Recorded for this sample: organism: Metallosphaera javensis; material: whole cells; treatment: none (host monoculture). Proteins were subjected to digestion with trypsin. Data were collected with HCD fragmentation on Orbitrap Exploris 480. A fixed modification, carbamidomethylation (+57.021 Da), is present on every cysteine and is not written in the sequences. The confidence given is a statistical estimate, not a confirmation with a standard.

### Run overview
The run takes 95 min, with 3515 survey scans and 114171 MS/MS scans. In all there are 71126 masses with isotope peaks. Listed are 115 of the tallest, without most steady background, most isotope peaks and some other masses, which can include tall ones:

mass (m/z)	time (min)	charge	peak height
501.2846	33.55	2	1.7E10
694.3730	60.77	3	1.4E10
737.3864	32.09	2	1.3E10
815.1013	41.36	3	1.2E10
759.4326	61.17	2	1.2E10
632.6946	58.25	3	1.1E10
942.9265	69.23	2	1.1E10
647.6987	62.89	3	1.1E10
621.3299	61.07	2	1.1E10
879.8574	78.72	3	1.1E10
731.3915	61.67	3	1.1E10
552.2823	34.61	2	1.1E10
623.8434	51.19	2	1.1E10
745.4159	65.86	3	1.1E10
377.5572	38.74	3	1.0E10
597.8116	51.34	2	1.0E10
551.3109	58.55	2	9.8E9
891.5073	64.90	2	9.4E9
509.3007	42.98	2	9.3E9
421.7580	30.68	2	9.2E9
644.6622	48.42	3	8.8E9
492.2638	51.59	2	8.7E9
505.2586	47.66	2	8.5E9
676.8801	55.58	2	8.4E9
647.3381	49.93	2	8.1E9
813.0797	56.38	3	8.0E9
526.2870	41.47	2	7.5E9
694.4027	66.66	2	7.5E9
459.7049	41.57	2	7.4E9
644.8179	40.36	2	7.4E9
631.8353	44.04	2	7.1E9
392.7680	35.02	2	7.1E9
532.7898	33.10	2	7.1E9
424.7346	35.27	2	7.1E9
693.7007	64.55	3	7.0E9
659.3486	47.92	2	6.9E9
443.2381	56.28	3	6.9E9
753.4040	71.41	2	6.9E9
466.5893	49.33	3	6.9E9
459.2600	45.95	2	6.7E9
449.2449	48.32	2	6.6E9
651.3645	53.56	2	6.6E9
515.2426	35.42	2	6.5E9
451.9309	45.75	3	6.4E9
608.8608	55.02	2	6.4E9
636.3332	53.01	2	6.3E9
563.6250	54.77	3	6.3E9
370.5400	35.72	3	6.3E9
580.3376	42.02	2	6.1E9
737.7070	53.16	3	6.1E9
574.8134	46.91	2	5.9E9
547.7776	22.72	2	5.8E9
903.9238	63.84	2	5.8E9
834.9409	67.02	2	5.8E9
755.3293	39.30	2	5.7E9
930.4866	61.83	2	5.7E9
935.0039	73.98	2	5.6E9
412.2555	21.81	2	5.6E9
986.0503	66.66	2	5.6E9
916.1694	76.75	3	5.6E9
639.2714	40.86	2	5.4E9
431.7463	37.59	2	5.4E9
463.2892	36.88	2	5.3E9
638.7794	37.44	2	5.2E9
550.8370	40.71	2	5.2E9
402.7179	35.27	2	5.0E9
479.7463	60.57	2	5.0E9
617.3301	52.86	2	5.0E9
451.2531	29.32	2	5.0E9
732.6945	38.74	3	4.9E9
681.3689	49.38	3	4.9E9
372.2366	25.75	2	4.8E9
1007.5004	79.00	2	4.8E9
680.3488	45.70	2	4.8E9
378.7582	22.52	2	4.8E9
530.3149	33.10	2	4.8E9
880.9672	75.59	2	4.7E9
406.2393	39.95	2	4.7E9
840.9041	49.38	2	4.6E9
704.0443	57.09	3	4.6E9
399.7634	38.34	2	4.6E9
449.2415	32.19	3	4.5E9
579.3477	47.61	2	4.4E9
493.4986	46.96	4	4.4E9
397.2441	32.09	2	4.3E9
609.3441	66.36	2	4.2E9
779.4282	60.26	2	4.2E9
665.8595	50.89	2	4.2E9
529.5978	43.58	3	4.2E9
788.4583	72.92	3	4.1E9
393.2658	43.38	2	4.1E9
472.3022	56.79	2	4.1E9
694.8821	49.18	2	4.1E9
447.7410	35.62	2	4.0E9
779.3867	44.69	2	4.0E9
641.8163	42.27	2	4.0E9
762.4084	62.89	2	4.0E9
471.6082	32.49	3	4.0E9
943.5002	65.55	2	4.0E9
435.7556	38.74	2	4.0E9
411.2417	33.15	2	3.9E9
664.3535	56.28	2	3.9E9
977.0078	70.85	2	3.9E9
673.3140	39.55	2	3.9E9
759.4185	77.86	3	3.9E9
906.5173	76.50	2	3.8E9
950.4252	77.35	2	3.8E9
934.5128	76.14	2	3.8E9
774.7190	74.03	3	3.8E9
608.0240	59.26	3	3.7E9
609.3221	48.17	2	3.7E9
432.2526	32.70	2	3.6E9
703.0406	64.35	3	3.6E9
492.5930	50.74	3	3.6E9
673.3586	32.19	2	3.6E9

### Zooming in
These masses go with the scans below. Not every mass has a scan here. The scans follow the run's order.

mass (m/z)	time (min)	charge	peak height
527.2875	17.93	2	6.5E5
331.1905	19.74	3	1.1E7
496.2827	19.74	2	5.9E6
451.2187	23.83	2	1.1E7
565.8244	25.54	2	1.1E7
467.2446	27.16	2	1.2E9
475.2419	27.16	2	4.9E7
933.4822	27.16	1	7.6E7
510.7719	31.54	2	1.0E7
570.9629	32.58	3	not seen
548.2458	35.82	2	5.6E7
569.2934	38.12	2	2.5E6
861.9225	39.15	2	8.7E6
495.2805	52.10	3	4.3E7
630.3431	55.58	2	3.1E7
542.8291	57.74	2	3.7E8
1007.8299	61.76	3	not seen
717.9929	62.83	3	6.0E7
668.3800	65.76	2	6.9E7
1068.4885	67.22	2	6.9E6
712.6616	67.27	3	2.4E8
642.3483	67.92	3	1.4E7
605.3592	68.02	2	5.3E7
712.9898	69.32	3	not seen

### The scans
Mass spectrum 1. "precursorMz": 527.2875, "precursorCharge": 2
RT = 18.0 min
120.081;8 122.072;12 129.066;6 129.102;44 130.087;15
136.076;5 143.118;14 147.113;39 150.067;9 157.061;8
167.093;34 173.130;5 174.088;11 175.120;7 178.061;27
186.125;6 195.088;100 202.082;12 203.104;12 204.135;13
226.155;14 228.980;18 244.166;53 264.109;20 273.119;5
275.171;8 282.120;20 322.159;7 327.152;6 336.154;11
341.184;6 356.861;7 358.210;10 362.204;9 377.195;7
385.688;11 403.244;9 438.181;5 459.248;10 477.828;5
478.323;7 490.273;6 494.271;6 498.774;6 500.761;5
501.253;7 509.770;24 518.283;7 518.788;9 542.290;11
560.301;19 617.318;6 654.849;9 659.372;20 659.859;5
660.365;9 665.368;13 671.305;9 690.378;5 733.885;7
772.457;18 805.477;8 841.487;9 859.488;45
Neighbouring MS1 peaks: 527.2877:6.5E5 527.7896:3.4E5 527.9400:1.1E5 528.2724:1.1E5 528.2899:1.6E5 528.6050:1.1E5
Peptide call: GHSIVTTNPK
Probability: 0.99
Peaks accounted for:
y1-H2O: 129.10
y1-NH3: 130.09
y1: 147.11
a2: 167.09
b2: 195.09
int. TT: 203.10
y2-H2O: 226.16
y2: 244.17
b3-H2O: 264.11
b3: 282.12
y3-NH3: 341.18
y3: 358.21
b4-H2O: 377.20
b5: 494.27
y9^2: 498.77
precursor-H2O^2: 518.28
precursor-H2O^2 13C: 518.79
y5-H2O: 542.29
y5: 560.30
y6: 659.37
y7: 772.46
y8: 859.49

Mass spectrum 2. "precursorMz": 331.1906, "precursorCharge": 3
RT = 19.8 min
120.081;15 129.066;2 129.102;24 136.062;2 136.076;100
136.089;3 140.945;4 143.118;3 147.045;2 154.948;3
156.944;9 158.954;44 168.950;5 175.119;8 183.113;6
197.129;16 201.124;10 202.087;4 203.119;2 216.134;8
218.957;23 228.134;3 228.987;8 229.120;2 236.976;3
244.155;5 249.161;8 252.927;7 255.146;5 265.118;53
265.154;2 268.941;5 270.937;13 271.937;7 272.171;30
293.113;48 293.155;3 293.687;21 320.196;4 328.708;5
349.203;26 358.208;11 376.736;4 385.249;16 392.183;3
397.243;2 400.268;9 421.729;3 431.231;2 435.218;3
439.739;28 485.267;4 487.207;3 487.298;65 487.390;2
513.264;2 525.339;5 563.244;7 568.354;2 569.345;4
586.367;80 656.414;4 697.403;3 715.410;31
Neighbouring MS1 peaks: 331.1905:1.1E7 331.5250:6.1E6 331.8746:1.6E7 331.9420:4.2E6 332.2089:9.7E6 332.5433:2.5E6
Peptide call: IYEVSKPR
Probability: 0.99
Peaks accounted for:
Y immonium: 136.08
y1: 175.12
int. EV-CO: 201.12
int. SK: 216.13
int. EV: 229.12
y4^2: 244.16
a2: 249.16
y2-NH3: 255.15
int. YE-CO: 265.12
y2: 272.17
int. YE: 293.11
y5^2: 293.69
y6-H2O^2: 349.20
y6^2: 358.21
int. YEV: 392.18
y3: 400.27
y7-NH3^2: 431.23
y7^2: 439.74
y4: 487.30
y5-H2O: 568.35
y5-NH3: 569.35
y5: 586.37
y6-H2O: 697.40
y6: 715.41

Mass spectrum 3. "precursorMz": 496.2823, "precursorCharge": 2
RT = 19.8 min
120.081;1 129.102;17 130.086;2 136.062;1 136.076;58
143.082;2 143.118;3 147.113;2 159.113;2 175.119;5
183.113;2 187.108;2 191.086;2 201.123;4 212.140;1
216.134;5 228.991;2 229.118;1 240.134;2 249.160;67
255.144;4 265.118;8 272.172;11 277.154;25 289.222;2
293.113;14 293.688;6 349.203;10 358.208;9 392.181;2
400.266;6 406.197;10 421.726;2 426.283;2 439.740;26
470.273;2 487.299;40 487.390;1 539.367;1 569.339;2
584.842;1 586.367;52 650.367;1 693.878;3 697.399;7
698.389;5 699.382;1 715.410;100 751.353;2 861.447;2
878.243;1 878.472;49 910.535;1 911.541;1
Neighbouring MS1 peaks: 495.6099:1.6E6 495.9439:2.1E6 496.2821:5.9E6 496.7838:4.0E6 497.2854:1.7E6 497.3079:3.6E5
The same neutral mass as scan 2, at another charge and at about the same time. Recurring here: scan 2's y2, y3, y4, y5, y5^2, y6, y6^2 and y7^2.
Peptide call: IYEVSKPR
Probability: 0.99
Peaks accounted for:
Y immonium: 136.08
int. VS-CO: 159.11
y1: 175.12
int. VS: 187.11
int. EV-CO: 201.12
int. SK: 216.13
int. EV: 229.12
a2: 249.16
y2-NH3: 255.14
int. YE-CO: 265.12
y2: 272.17
b2: 277.15
int. YE: 293.11
y5^2: 293.69
y6-H2O^2: 349.20
y6^2: 358.21
int. YEV: 392.18
y3: 400.27
b3: 406.20
y7^2: 439.74
y4-NH3: 470.27
y4: 487.30
y5-NH3: 569.34
y5: 586.37
y6-H2O: 697.40
y6-NH3: 698.39
y6: 715.41
y7-NH3: 861.45
y7: 878.47

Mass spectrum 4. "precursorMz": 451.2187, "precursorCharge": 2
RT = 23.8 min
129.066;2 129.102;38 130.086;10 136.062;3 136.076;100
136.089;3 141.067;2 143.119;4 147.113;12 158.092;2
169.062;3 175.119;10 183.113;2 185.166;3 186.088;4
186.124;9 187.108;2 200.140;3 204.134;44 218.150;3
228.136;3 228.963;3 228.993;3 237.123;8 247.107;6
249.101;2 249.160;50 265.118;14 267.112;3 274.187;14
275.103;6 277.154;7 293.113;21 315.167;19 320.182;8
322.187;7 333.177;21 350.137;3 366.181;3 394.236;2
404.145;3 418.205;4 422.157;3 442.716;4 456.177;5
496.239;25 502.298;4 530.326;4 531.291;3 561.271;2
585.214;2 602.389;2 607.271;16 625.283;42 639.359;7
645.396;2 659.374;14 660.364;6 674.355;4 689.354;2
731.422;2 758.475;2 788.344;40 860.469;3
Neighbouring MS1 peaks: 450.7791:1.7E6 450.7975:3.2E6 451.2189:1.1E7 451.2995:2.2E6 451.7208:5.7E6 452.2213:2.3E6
Peptide call: LYEYEGK
Probability: 0.99
Peaks accounted for:
y1-H2O: 129.10
y1-NH3: 130.09
Y immonium: 136.08
y1: 147.11
y2-H2O: 186.12
y2-NH3: 187.11
y2: 204.13
a2: 249.16
int. YE-CO: 265.12
int. YE-H2O: 275.10
b2: 277.15
int. YE: 293.11
y3-H2O: 315.17
y3: 333.18
int. YEG: 350.14
int. EYE-H2O: 404.15
int. EYE: 422.16
int. YEY: 456.18
y4: 496.24
y5-H2O: 607.27
y5: 625.28
y6: 788.34

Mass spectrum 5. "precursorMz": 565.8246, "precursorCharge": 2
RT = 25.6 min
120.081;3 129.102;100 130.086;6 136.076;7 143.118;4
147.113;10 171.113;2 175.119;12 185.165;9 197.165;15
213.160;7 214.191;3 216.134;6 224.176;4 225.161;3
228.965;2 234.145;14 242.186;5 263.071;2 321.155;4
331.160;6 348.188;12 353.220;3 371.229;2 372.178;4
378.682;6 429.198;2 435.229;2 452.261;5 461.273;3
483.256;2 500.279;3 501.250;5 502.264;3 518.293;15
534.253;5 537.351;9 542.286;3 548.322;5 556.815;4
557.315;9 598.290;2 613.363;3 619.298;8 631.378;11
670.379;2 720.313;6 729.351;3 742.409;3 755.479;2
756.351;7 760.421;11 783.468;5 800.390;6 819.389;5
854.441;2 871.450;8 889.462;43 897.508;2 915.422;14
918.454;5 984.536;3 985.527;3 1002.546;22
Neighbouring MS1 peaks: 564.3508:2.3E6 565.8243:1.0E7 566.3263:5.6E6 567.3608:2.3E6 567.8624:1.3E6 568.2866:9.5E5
Peptide call: KIEELGLNSK
Probability: 0.99
Peaks accounted for:
y1-H2O: 129.10
y1-NH3: 130.09
int. LG-CO: 143.12
y1: 147.11
int. LG: 171.11
a2: 214.19
y2-H2O: 216.13
b2-H2O: 224.18
b2-NH3: 225.16
y2: 234.15
b2: 242.19
y3-NH3: 331.16
y3: 348.19
b3-H2O: 353.22
b3: 371.23
int. IEE: 372.18
int. EELG: 429.20
y4: 461.27
y5: 518.29
precursor-H2O^2: 556.82
precursor-NH3^2: 557.32
b5: 613.36
y6: 631.38
b6: 670.38
y7-H2O: 742.41
y7: 760.42
b7: 783.47
y8-H2O: 871.45
y8: 889.46
b8: 897.51
b9: 984.54
y9-NH3: 985.53
y9: 1002.55

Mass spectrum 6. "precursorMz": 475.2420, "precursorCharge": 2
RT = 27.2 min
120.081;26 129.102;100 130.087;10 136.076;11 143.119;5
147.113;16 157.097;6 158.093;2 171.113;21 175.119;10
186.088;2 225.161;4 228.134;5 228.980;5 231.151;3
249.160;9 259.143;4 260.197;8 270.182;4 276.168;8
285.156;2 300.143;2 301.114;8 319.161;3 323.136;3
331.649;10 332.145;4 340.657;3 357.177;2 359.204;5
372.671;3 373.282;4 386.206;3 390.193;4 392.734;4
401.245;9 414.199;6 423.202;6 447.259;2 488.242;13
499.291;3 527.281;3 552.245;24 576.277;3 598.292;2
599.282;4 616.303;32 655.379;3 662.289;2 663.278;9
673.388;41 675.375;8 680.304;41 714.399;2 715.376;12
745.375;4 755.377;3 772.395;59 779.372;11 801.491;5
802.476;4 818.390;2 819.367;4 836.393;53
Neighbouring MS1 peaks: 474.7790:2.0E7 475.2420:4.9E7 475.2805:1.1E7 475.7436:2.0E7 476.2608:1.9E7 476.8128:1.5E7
Peptide call: IGVQEM(ox)TR
Probability: 0.99
Peaks accounted for:
a2: 143.12
y1-NH3: 158.09
b2: 171.11
y1: 175.12
y2-NH3: 259.14
b3: 270.18
y2: 276.17
int. GVQ: 285.16
y5-H2O^2: 331.65
y5-NH3^2: 332.15
y5^2: 340.66
int. VQE: 357.18
y3-CH4SO: 359.20
y6^2: 390.19
int. GVQE: 414.20
y3: 423.20
a5: 499.29
b5: 527.28
y4: 552.25
y5-CH4SO: 616.30
y5-H2O: 662.29
y5-NH3: 663.28
y5: 680.30
y6-CH4SO: 715.38
y7-CH4SO: 772.40
y6: 779.37
y7-H2O: 818.39
y7-NH3: 819.37
y7: 836.39

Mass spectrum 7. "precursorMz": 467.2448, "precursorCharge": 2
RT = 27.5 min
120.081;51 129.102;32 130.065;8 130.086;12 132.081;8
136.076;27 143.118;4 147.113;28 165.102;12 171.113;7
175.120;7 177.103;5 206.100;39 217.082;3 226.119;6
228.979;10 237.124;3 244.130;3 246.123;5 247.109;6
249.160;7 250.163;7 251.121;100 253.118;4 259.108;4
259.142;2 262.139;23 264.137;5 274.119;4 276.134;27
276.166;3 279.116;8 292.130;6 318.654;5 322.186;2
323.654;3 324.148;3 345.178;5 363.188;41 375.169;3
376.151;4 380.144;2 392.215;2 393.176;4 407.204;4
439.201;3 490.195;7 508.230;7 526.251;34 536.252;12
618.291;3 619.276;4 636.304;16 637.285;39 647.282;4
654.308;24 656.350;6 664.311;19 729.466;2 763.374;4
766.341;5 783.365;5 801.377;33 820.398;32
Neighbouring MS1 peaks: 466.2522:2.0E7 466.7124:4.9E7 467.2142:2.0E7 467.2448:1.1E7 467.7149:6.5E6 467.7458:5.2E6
Against scan 6, this peptide measures about 15.99 Da lighter. Recurring here: that scan's b2, y1 and y2. Moved by the same mass: that scan's y3 to 407.20, y4 to 536.25, y5 to 664.31, y6 to 763.37, y7 to 820.40.
Peptide call: IGVQEMTR
Probability: 0.90
Peaks accounted for:
a2: 143.12
b2: 171.11
y1: 175.12
y2-NH3: 259.14
y2: 276.17
y5-H2O^2: 323.65
y5-NH3^2: 324.15
y3: 407.20
y4: 536.25
y5-NH3: 647.28
y5: 664.31
y6: 763.37
y7: 820.40
Likely interfering peptide: MFQYTDK, 2+, precursor 466.71. Ions: y1 147.11, y2 262.14, b2 279.12, y3 363.19, y4 526.25, y5 654.31, y6 801.38

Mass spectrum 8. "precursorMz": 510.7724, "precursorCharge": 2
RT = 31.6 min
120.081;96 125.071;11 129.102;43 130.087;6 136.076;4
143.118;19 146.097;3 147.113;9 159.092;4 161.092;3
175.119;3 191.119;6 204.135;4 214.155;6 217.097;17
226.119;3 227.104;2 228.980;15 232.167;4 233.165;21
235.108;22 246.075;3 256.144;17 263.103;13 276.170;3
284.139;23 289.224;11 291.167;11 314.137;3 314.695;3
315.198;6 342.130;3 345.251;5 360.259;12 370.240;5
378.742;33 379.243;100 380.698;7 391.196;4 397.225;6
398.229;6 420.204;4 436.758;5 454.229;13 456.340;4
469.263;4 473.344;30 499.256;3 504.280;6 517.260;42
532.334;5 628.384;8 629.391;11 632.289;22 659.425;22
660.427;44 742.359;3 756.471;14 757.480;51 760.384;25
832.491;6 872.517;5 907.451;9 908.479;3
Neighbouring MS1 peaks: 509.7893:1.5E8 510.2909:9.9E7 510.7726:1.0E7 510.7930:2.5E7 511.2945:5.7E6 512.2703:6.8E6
Peptide call: LFKDPESGK
Probability: 0.99
Peaks accounted for:
F immonium: 120.08
y1-H2O: 129.10
y1-NH3: 130.09
y1: 147.11
y2: 204.14
a2: 233.17
y3: 291.17
int. PES: 314.14
int. DPE: 342.13
y7^2: 380.70
int. FKD: 391.20
y4: 420.20
y8^2: 454.23
y5-H2O: 499.26
b4: 504.28
y5: 517.26
y6: 632.29
y7: 760.38
y8: 907.45

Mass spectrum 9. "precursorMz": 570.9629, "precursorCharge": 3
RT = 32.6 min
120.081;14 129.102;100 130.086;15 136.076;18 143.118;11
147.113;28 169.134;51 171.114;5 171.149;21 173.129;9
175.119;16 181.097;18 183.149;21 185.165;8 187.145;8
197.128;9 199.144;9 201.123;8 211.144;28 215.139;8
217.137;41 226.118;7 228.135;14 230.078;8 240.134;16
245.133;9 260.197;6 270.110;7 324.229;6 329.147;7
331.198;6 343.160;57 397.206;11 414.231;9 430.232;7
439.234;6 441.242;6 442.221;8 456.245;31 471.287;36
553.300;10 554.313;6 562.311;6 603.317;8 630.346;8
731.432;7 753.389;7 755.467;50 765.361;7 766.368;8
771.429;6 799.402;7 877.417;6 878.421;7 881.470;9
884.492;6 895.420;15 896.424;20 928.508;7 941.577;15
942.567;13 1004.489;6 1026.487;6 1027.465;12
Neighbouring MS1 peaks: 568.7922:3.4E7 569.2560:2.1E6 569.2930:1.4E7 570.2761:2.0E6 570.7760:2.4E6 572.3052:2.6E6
Peptide call: none found

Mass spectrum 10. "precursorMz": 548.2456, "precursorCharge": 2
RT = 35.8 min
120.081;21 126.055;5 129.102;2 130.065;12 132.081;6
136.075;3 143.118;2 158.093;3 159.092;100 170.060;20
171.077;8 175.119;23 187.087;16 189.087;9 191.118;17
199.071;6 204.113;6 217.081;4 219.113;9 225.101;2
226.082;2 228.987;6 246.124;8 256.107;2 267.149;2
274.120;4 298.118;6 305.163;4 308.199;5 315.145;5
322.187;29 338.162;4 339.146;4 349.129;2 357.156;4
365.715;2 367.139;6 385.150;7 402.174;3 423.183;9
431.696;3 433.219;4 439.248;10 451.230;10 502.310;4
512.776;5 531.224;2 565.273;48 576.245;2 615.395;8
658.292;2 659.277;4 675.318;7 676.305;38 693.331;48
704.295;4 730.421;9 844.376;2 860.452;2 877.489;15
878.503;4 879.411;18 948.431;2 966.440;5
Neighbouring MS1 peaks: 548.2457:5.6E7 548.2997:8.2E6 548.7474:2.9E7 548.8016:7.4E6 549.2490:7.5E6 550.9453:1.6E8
Peptide call: ESWQNEFR
Probability: 0.99
Peaks accounted for:
F immonium: 120.08
y1-NH3: 158.09
W immonium: 159.09
y1: 175.12
a2: 189.09
b2-H2O: 199.07
b2: 217.08
int. SW-CO: 246.12
int. SW-H2O: 256.11
int. SW: 274.12
y2-NH3: 305.16
int. WQ: 315.15
y2: 322.19
y5-H2O^2: 338.16
b3-H2O: 385.15
int. SWQ: 402.17
y6-NH3^2: 431.70
y3-H2O: 433.22
y3: 451.23
b4: 531.22
y4: 565.27
y5-H2O: 675.32
y5-NH3: 676.31
y5: 693.33
y6: 879.41
y7-H2O: 948.43
y7: 966.44

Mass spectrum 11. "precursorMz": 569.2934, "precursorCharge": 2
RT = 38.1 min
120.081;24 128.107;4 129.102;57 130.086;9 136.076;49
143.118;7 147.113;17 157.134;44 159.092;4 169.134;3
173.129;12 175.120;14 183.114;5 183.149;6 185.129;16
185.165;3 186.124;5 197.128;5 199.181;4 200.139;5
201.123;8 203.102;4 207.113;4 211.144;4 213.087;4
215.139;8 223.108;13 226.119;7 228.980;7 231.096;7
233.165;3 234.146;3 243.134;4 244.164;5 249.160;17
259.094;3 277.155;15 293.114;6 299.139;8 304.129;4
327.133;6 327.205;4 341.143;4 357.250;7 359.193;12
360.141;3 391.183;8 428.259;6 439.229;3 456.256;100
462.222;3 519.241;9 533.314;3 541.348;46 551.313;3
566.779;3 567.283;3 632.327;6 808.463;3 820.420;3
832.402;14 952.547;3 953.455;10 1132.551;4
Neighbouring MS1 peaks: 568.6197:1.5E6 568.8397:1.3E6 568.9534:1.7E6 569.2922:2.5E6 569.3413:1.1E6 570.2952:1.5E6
Peptide call: AISSFIGAKED
Probability: 0.75
Lower-ranked matches: something unlisted (prob. 0.25)
Peaks accounted for:
F immonium: 120.08
a2: 157.13
b2: 185.13
a3: 244.16
b4: 359.19
y3: 391.18
y4: 462.22
y5: 519.24
y6: 632.33
y9: 953.46

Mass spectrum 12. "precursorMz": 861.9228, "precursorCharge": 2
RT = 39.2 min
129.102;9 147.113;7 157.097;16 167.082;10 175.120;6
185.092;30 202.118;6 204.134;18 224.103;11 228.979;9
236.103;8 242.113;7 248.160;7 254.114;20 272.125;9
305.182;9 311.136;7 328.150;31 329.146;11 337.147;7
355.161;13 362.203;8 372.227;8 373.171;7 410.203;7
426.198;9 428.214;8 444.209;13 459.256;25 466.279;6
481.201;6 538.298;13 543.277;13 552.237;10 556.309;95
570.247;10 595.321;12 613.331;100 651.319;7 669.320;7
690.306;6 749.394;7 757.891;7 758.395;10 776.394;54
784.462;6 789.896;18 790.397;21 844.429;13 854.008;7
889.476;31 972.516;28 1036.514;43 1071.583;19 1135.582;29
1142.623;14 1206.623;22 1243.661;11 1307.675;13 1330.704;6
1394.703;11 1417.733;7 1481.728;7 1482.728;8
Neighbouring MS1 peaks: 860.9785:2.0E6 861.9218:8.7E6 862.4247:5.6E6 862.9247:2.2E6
Peptide call: GSPSSTAVM(ox)LYGPPGTGK
Probability: 0.99
Peaks accounted for:
y1-H2O: 129.10
y1: 147.11
int. SP-CO: 157.10
int. SP-H2O: 167.08
int. SP: 185.09
y2: 204.13
b3-H2O: 224.10
b3: 242.11
int. SPS-H2O: 254.11
int. SPS: 272.13
y3: 305.18
b4-H2O: 311.14
b4: 329.15
y4: 362.20
int. PSST: 373.17
int. PPGTG: 410.20
int. PSSTA: 444.21
y5: 459.26
y6-H2O: 538.30
int. PSSTAV: 543.28
y6: 556.31
b7-H2O: 570.25
y7-H2O: 595.32
y7: 613.33
b8-H2O: 669.32
y16-CH4SO^2: 757.89
y16-CH4SO^2 13C: 758.40
y8: 776.39
y16^2: 789.90
y16^2 13C: 790.40
y9: 889.48
y10-CH4SO: 972.52
y10: 1036.51
y11-CH4SO: 1071.58
y11: 1135.58
y12-CH4SO: 1142.62
y12: 1206.62
y13-CH4SO: 1243.66
y13: 1307.68
y14-CH4SO: 1330.70
y14: 1394.70
y15-CH4SO: 1417.73
y15: 1481.73
y15 13C: 1482.73

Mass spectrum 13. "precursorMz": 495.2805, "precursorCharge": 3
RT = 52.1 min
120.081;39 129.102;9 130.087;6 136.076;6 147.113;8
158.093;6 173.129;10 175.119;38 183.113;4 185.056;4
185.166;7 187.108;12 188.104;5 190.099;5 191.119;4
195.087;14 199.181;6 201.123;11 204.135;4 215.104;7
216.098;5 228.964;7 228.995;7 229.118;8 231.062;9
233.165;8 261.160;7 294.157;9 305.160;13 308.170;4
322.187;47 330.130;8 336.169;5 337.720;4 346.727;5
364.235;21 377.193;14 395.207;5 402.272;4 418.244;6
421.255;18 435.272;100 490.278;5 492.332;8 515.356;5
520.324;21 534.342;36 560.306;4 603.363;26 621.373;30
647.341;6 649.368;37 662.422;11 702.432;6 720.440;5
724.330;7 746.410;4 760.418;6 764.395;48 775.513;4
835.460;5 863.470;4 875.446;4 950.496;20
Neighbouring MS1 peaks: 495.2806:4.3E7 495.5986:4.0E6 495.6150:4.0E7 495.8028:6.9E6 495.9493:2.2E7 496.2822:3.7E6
Peptide call: IIHGVTVDDVIFR
Probability: 0.99
Peaks accounted for:
F immonium: 120.08
y1-NH3: 158.09
int. VT-CO: 173.13
y1: 175.12
int. VT-H2O: 183.11
int. VD-CO: 187.11
int. HG: 195.09
a2: 199.18
int. VT: 201.12
int. VD: 215.10
int. DD: 231.06
int. IF-CO: 233.17
int. IF: 261.16
int. HGV: 294.16
y2-NH3: 305.16
int. IHG: 308.17
y2: 322.19
int. VDD: 330.13
b3: 364.24
int. HGVT: 395.21
b4: 421.26
y3: 435.27
a5: 492.33
b5: 520.32
y4: 534.34
b6-H2O: 603.36
b6: 621.37
y5: 649.37
b7-H2O: 702.43
b7: 720.44
y6: 764.40
b8: 835.46
y7: 863.47
b9: 950.50
Likely interfering peptide: NTLFLIAAK, 2+, precursor 495.80. Ions: y1 147.11, b2 216.10, y4 402.27, y5 515.36, y6 662.42, y7 775.51

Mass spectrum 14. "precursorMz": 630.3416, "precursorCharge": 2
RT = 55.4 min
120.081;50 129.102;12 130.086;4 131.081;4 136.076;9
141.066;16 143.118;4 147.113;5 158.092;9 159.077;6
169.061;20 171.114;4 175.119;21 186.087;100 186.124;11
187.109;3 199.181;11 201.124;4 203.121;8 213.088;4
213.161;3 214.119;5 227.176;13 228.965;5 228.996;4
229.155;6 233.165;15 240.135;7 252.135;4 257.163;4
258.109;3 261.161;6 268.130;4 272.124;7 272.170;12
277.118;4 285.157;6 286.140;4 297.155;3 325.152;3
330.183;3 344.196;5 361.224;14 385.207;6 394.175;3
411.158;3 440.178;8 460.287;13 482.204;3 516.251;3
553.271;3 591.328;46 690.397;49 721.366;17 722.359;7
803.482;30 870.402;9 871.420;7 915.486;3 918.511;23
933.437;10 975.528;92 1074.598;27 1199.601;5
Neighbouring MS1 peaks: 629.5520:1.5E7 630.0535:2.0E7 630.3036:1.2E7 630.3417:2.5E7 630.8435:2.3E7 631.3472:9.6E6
Peptide call: ANVGDLVMVSVR
Probability: 0.99
Peaks accounted for:
a2: 158.09
b2-NH3: 169.06
y1: 175.12
b2: 186.09
int. NV-CO: 186.12
int. VS: 187.11
int. LV: 213.16
int. NV: 214.12
a3: 257.16
b3-NH3: 268.13
int. VGD: 272.12
b3: 285.16
int. GDL: 286.14
b4-NH3: 325.15
int. VMV: 330.18
y3-NH3: 344.20
y3: 361.22
int. VGDL: 385.21
b5-NH3: 440.18
y4: 460.29
y5: 591.33
y6: 690.40
y7: 803.48
y8: 918.51
y9: 975.53
y10: 1074.60

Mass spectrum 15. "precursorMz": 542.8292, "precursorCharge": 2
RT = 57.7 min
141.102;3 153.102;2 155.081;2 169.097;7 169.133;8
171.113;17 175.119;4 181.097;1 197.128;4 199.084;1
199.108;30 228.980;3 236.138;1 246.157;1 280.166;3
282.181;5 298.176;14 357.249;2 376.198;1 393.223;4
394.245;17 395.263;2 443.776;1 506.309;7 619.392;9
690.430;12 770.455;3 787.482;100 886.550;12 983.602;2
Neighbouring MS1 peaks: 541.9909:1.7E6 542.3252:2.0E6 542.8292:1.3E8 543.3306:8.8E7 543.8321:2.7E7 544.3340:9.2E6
Peptide call: TPVPAILFAR
Probability: 0.99
Peaks accounted for:
int. PA-CO: 141.10
int. PA: 169.10
int. PV-CO: 169.13
a2: 171.11
y1: 175.12
b2-H2O: 181.10
int. PV: 197.13
b2: 199.11
y2: 246.16
b3-H2O: 280.17
int. PAI: 282.18
b3: 298.18
y3-NH3: 376.20
y3: 393.22
y7^2: 394.25
int. PAIL: 395.26
y8^2: 443.78
y4: 506.31
y5: 619.39
y6: 690.43
y7-NH3: 770.46
y7: 787.48
y8: 886.55
y9: 983.60

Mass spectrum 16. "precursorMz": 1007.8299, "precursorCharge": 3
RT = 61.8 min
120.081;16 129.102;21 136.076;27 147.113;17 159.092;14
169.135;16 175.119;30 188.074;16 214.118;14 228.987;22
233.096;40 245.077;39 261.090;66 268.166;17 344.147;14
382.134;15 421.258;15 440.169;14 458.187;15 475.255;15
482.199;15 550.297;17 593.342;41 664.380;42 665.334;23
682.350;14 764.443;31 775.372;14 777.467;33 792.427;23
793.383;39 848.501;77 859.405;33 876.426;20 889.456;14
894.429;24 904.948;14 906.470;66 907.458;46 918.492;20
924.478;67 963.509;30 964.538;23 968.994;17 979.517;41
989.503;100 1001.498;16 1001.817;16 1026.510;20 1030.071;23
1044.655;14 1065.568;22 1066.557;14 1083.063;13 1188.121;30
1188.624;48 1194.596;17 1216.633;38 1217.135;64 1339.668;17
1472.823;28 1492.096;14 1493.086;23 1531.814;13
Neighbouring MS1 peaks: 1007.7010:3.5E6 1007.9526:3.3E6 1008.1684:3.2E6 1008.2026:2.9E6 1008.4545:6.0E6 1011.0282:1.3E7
Peptide call: EDVSMGPIIDRGTVDELEFSVK(me)DAQEK
Probability: 0.25
Lower-ranked matches: EDVSMGPIIDRGTVDELEFSVKD(me)AQEK (prob. 0.15); something unlisted (prob. 0.60)
The doubt is over which residue is modified.
Peaks accounted for (top candidate):
F immonium: 120.08
y1-H2O: 129.10
y1: 147.11
b2: 245.08
b3: 344.15
y4: 475.26
b15^2: 793.38
y15^2: 876.43
y16^2: 904.95
y8: 918.49
precursor-H2O^3: 1001.82
y9: 1065.57
y10: 1194.60
y24^2: 1339.67

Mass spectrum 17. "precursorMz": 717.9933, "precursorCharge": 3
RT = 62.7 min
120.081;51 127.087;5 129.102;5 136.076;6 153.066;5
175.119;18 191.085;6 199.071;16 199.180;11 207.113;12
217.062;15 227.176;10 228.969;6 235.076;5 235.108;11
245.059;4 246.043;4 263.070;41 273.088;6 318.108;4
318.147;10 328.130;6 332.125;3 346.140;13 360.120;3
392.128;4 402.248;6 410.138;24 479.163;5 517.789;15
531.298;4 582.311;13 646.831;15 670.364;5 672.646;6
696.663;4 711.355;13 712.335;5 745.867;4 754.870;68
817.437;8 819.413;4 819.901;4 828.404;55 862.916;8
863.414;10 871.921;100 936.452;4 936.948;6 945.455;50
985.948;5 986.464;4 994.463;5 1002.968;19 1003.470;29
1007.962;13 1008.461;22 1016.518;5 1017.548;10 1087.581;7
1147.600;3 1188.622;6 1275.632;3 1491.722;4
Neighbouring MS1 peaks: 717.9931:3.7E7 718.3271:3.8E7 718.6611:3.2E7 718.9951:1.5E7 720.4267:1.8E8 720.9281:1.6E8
Peptide call: M(ox)DFSFSEEESLFRENLR
Probability: 0.99
Peaks accounted for:
F immonium: 120.08
y1: 175.12
b2-CH4SO: 199.07
int. FS-CO: 207.11
a2: 235.08
int. FS: 235.11
b2-H2O: 245.06
b2: 263.07
b3-CH4SO: 346.14
b3-H2O: 392.13
y3: 402.25
b3: 410.14
b4-H2O: 479.16
y8^2: 517.79
y9^2: 582.31
y10^2: 646.83
y5-NH3: 670.36
precursor-CH4SO^3: 696.66
y11^2: 711.36
y12-H2O^2: 745.87
y12^2: 754.87
y6-NH3: 817.44
y13^2: 828.40
y14-H2O^2: 862.92
y14-NH3^2: 863.41
y14^2: 871.92
y15-H2O^2: 936.45
y15-NH3^2: 936.95
y15^2: 945.46
y16-NH3^2: 994.46
y16^2: 1002.97
y16^2 13C: 1003.47
y8-NH3: 1017.55
y10-NH3: 1275.63

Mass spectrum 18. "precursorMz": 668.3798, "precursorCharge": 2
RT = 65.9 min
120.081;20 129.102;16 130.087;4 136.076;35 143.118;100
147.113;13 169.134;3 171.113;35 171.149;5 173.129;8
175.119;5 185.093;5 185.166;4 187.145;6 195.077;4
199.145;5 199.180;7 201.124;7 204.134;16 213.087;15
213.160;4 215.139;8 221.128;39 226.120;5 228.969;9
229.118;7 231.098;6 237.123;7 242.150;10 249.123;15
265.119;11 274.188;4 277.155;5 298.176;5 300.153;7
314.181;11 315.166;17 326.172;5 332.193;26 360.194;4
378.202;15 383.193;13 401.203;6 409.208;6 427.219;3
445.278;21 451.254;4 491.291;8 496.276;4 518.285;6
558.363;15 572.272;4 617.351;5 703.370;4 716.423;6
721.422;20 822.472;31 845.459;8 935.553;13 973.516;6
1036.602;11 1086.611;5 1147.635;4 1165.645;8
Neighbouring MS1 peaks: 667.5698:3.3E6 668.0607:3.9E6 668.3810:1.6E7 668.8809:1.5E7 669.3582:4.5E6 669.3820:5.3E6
Peptide call: GIETLTYLIQGK
Probability: 0.99
Peaks accounted for:
y1-H2O: 129.10
y1-NH3: 130.09
Y immonium: 136.08
a2: 143.12
y1: 147.11
b2: 171.11
int. TL-CO: 187.15
y2: 204.13
int. ET-H2O: 213.09
int. TL: 215.14
int. ET: 231.10
int. TY-CO: 237.12
int. IQ: 242.15
int. TY: 265.12
int. YL: 277.16
b3: 300.15
y3-H2O: 314.18
y3-NH3: 315.17
y3: 332.19
int. LTY-H2O: 360.19
int. LTY: 378.20
b4-H2O: 383.19
b4: 401.20
y4: 445.28
b5-H2O: 496.28
y5: 558.36
y6: 721.42
y7: 822.47
y8: 935.55
y9: 1036.60
y10-H2O: 1147.64
y10: 1165.65
Likely interfering peptide: TFLQEVVELEK, 2+, precursor 667.86. Ions: b2 249.12, y4 518.29, y5 617.35, y6 716.42, y7 845.46, y8 973.52, y9 1086.61

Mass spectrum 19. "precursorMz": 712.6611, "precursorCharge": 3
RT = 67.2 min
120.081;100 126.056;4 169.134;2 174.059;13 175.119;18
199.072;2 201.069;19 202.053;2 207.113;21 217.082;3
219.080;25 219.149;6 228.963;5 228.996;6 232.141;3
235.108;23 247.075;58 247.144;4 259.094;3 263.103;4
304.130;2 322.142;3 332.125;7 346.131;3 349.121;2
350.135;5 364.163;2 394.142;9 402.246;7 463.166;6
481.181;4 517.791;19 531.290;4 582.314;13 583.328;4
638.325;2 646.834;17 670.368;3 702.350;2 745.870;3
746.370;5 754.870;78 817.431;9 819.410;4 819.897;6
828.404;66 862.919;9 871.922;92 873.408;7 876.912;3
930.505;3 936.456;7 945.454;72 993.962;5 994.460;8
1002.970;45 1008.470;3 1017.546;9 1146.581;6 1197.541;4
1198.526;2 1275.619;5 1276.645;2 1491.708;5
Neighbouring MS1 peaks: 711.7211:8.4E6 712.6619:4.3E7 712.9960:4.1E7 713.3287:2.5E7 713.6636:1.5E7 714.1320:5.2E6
Against scan 17, the neutral mass is about 16.00 Da lighter. Recurring here: that scan's y8^2, y9^2, y10^2, y12^2, y13^2, y14^2, y15^2 and y16^2. Moved by the same mass: scan 17's b2 to 247.08, b3 to 394.14.
Peptide call: MDFSFSEEESLFRENLR
Probability: 0.99
Peaks accounted for:
F immonium: 120.08
y1: 175.12
int. SE-H2O: 199.07
int. FS-CO: 207.11
int. SE: 217.08
a2: 219.08
int. FS: 235.11
b2: 247.08
int. EE: 259.09
int. DF: 263.10
int. SFS-H2O: 304.13
int. SFS: 322.14
int. DFS-H2O: 332.13
int. DFS: 350.14
b3: 394.14
y3: 402.25
b4-H2O: 463.17
y8^2: 517.79
y4: 531.29
y9^2: 582.31
y10-NH3^2: 638.33
y10^2: 646.83
y5-NH3: 670.37
y11-H2O^2: 702.35
y12-H2O^2: 745.87
y12-H2O^2 13C: 746.37
y12^2: 754.87
y6-NH3: 817.43
y13-NH3^2: 819.90
y13^2: 828.40
y14-H2O^2: 862.92
y14^2: 871.92
y15-H2O^2: 936.46
y15^2: 945.45
y16-H2O^2: 993.96
y16-NH3^2: 994.46
y16^2: 1002.97
y8-NH3: 1017.55
y9-NH3: 1146.58
y12-NH3: 1491.71

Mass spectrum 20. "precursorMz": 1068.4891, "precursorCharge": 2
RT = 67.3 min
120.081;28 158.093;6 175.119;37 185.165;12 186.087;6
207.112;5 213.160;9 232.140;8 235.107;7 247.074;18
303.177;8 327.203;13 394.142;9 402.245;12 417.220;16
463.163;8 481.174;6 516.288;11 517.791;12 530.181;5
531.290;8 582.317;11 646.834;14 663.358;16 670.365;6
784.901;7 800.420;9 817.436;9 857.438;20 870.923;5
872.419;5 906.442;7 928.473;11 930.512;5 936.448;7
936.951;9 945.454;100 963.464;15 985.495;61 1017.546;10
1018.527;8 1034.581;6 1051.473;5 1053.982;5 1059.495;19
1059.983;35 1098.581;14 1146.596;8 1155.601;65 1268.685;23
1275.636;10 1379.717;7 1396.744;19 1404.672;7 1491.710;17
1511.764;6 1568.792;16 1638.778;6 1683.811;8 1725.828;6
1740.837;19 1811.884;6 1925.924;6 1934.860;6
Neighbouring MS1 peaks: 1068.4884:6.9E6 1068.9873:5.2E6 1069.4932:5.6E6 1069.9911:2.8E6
Same neutral mass as scan 19, at another charge and at about the same time. The peaks in common include scan 19's b3, y1, y3, y4, y8^2, y9^2, y10^2 and y15^2.
Peptide call: MDFSFSEEESLFRENLR
Probability: 0.99
Peaks accounted for:
F immonium: 120.08
y1-NH3: 158.09
y1: 175.12
int. FS-CO: 207.11
int. FS: 235.11
b2: 247.07
b3: 394.14
y3: 402.25
b4-H2O: 463.16
b4: 481.17
y8^2: 517.79
y4: 531.29
y9^2: 582.32
y10^2: 646.83
y5-NH3: 670.37
y6-NH3: 817.44
y7-NH3: 930.51
y15-H2O^2: 936.45
y15-NH3^2: 936.95
y15^2: 945.45
y8-NH3: 1017.55
y8: 1034.58
precursor-NH3^2: 1059.98
y9-NH3: 1146.60
y10-NH3: 1275.64
y11-NH3: 1404.67
y12-NH3: 1491.71
y13-NH3: 1638.78

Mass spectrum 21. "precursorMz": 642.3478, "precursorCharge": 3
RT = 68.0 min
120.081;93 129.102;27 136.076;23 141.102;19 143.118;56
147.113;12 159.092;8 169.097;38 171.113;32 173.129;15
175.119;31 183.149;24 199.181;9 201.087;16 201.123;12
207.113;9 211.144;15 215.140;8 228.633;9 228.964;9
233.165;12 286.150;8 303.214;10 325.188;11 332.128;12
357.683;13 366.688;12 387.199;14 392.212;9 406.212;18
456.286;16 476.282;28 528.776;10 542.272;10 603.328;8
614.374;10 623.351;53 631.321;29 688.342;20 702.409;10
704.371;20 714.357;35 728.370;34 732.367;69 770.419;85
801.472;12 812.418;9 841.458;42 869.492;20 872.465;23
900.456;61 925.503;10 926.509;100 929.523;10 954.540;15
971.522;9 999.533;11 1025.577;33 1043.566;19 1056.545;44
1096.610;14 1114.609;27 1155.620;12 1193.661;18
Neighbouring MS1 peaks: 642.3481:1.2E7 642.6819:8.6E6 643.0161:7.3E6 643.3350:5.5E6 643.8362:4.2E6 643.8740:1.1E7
Peptide call: RETPFTPAVGVFFSTLR
Probability: 0.99
Peaks accounted for:
F immonium: 120.08
int. PA-CO: 141.10
int. AV-CO: 143.12
int. PA: 169.10
int. AV: 171.11
y1: 175.12
int. TL: 215.14
b2: 286.15
int. PAVG: 325.19
b6-H2O^2: 357.68
b6^2: 366.69
b3: 387.20
b7-H2O^2: 406.21
y4: 476.28
b10^2: 528.78
a5: 603.33
y5: 623.35
b5: 631.32
a6: 704.37
b6-H2O: 714.36
b6: 732.37
y6: 770.42
y7: 869.49
a8: 872.47
b8: 900.46
y8: 926.51
b9: 999.53
y9: 1025.58
b10: 1056.55
y10: 1096.61
b11: 1155.62
y11: 1193.66
Likely interfering peptide: EAMIISVFGYR, 2+, precursor 643.33. Ions: b2 201.09, b3 332.13, y4 542.27, y6 728.37, y7 841.46, y8 954.54

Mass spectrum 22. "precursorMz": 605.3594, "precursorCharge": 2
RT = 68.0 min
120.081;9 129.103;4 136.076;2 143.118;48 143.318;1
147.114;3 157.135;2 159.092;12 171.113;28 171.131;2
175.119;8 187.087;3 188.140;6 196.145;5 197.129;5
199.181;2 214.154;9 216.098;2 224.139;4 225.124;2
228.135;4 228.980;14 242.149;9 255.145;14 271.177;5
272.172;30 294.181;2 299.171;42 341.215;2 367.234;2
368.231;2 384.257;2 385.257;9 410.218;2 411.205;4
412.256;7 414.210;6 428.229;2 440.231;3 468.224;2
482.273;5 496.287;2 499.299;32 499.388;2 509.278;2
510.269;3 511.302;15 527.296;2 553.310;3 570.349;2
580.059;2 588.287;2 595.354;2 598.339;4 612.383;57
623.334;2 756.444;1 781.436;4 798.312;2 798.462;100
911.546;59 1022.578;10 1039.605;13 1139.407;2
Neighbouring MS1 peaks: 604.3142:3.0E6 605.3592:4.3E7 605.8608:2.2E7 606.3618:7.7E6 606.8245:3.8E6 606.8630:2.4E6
Peptide call: GLQLWINLPR
Probability: 0.99
Peaks accounted for:
a2: 143.12
W immonium: 159.09
b2: 171.11
y1: 175.12
int. LQ-CO: 214.15
int. IN: 228.14
int. LQ: 242.15
y2-NH3: 255.15
a3: 271.18
y2: 272.17
b3: 299.17
y3-NH3: 368.23
a4: 384.26
y3: 385.26
b4: 412.26
int. QLW: 428.23
y4-NH3: 482.27
y4: 499.30
int. LWIN: 527.30
y5-NH3: 595.35
b5: 598.34
y5: 612.38
y6-NH3: 781.44
y6: 798.46
y7: 911.55
y8-NH3: 1022.58
y8: 1039.61

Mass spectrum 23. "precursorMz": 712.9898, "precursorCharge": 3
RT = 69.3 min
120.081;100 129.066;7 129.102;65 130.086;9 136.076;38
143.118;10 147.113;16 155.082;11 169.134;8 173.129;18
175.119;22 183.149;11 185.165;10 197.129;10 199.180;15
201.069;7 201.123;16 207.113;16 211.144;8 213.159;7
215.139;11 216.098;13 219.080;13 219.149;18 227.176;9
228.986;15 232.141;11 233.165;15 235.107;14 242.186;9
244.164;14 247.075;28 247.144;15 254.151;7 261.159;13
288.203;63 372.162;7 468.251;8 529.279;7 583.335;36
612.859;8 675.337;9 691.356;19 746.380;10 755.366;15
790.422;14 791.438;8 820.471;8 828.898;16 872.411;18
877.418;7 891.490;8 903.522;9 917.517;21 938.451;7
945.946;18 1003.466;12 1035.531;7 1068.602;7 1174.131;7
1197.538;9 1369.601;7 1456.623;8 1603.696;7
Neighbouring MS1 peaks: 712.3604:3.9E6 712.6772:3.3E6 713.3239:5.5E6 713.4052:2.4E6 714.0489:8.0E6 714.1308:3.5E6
Relative to scan 20, this peptide measures about 0.98 Da heavier. Recurring here: that scan's b2 and y1. Moved by the same mass, divided by the ion's charge: that scan's y15^2 to 945.95.
Peptide call: MDFSFSEEESLFREN(deam)LR
Probability: 0.90
Peaks accounted for:
F immonium: 120.08
y1: 175.12
a2: 219.08
b2: 247.08
y2: 288.20
y12^2: 755.37
y13^2: 828.90
y14^2: 872.41
y15^2: 945.95
y16^2: 1003.47

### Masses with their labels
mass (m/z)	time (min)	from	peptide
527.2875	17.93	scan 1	GHSIVTTNPK
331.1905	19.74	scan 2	IYEVSKPR
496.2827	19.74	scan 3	IYEVSKPR
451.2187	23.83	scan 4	LYEYEGK
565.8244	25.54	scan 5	KIEELGLNSK
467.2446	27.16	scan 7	IGVQEMTR
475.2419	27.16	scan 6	IGVQEM(ox)TR
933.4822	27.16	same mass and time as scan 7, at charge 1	IGVQEMTR
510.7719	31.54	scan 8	LFKDPESGK
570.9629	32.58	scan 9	unlabelled
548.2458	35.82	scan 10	ESWQNEFR
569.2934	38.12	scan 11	AISSFIGAKED (uncertain)
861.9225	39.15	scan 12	GSPSSTAVM(ox)LYGPPGTGK
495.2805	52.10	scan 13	IIHGVTVDDVIFR
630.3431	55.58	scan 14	ANVGDLVMVSVR
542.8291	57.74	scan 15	TPVPAILFAR
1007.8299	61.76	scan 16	EDVSMGPIIDRGTVDELEFSVK(me)DAQEK (only a guess)
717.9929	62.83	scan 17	M(ox)DFSFSEEESLFRENLR
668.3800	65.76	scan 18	GIETLTYLIQGK
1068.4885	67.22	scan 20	MDFSFSEEESLFRENLR
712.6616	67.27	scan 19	MDFSFSEEESLFRENLR
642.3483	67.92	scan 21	RETPFTPAVGVFFSTLR
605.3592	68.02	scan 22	GLQLWINLPR
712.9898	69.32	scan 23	MDFSFSEEESLFREN(deam)LR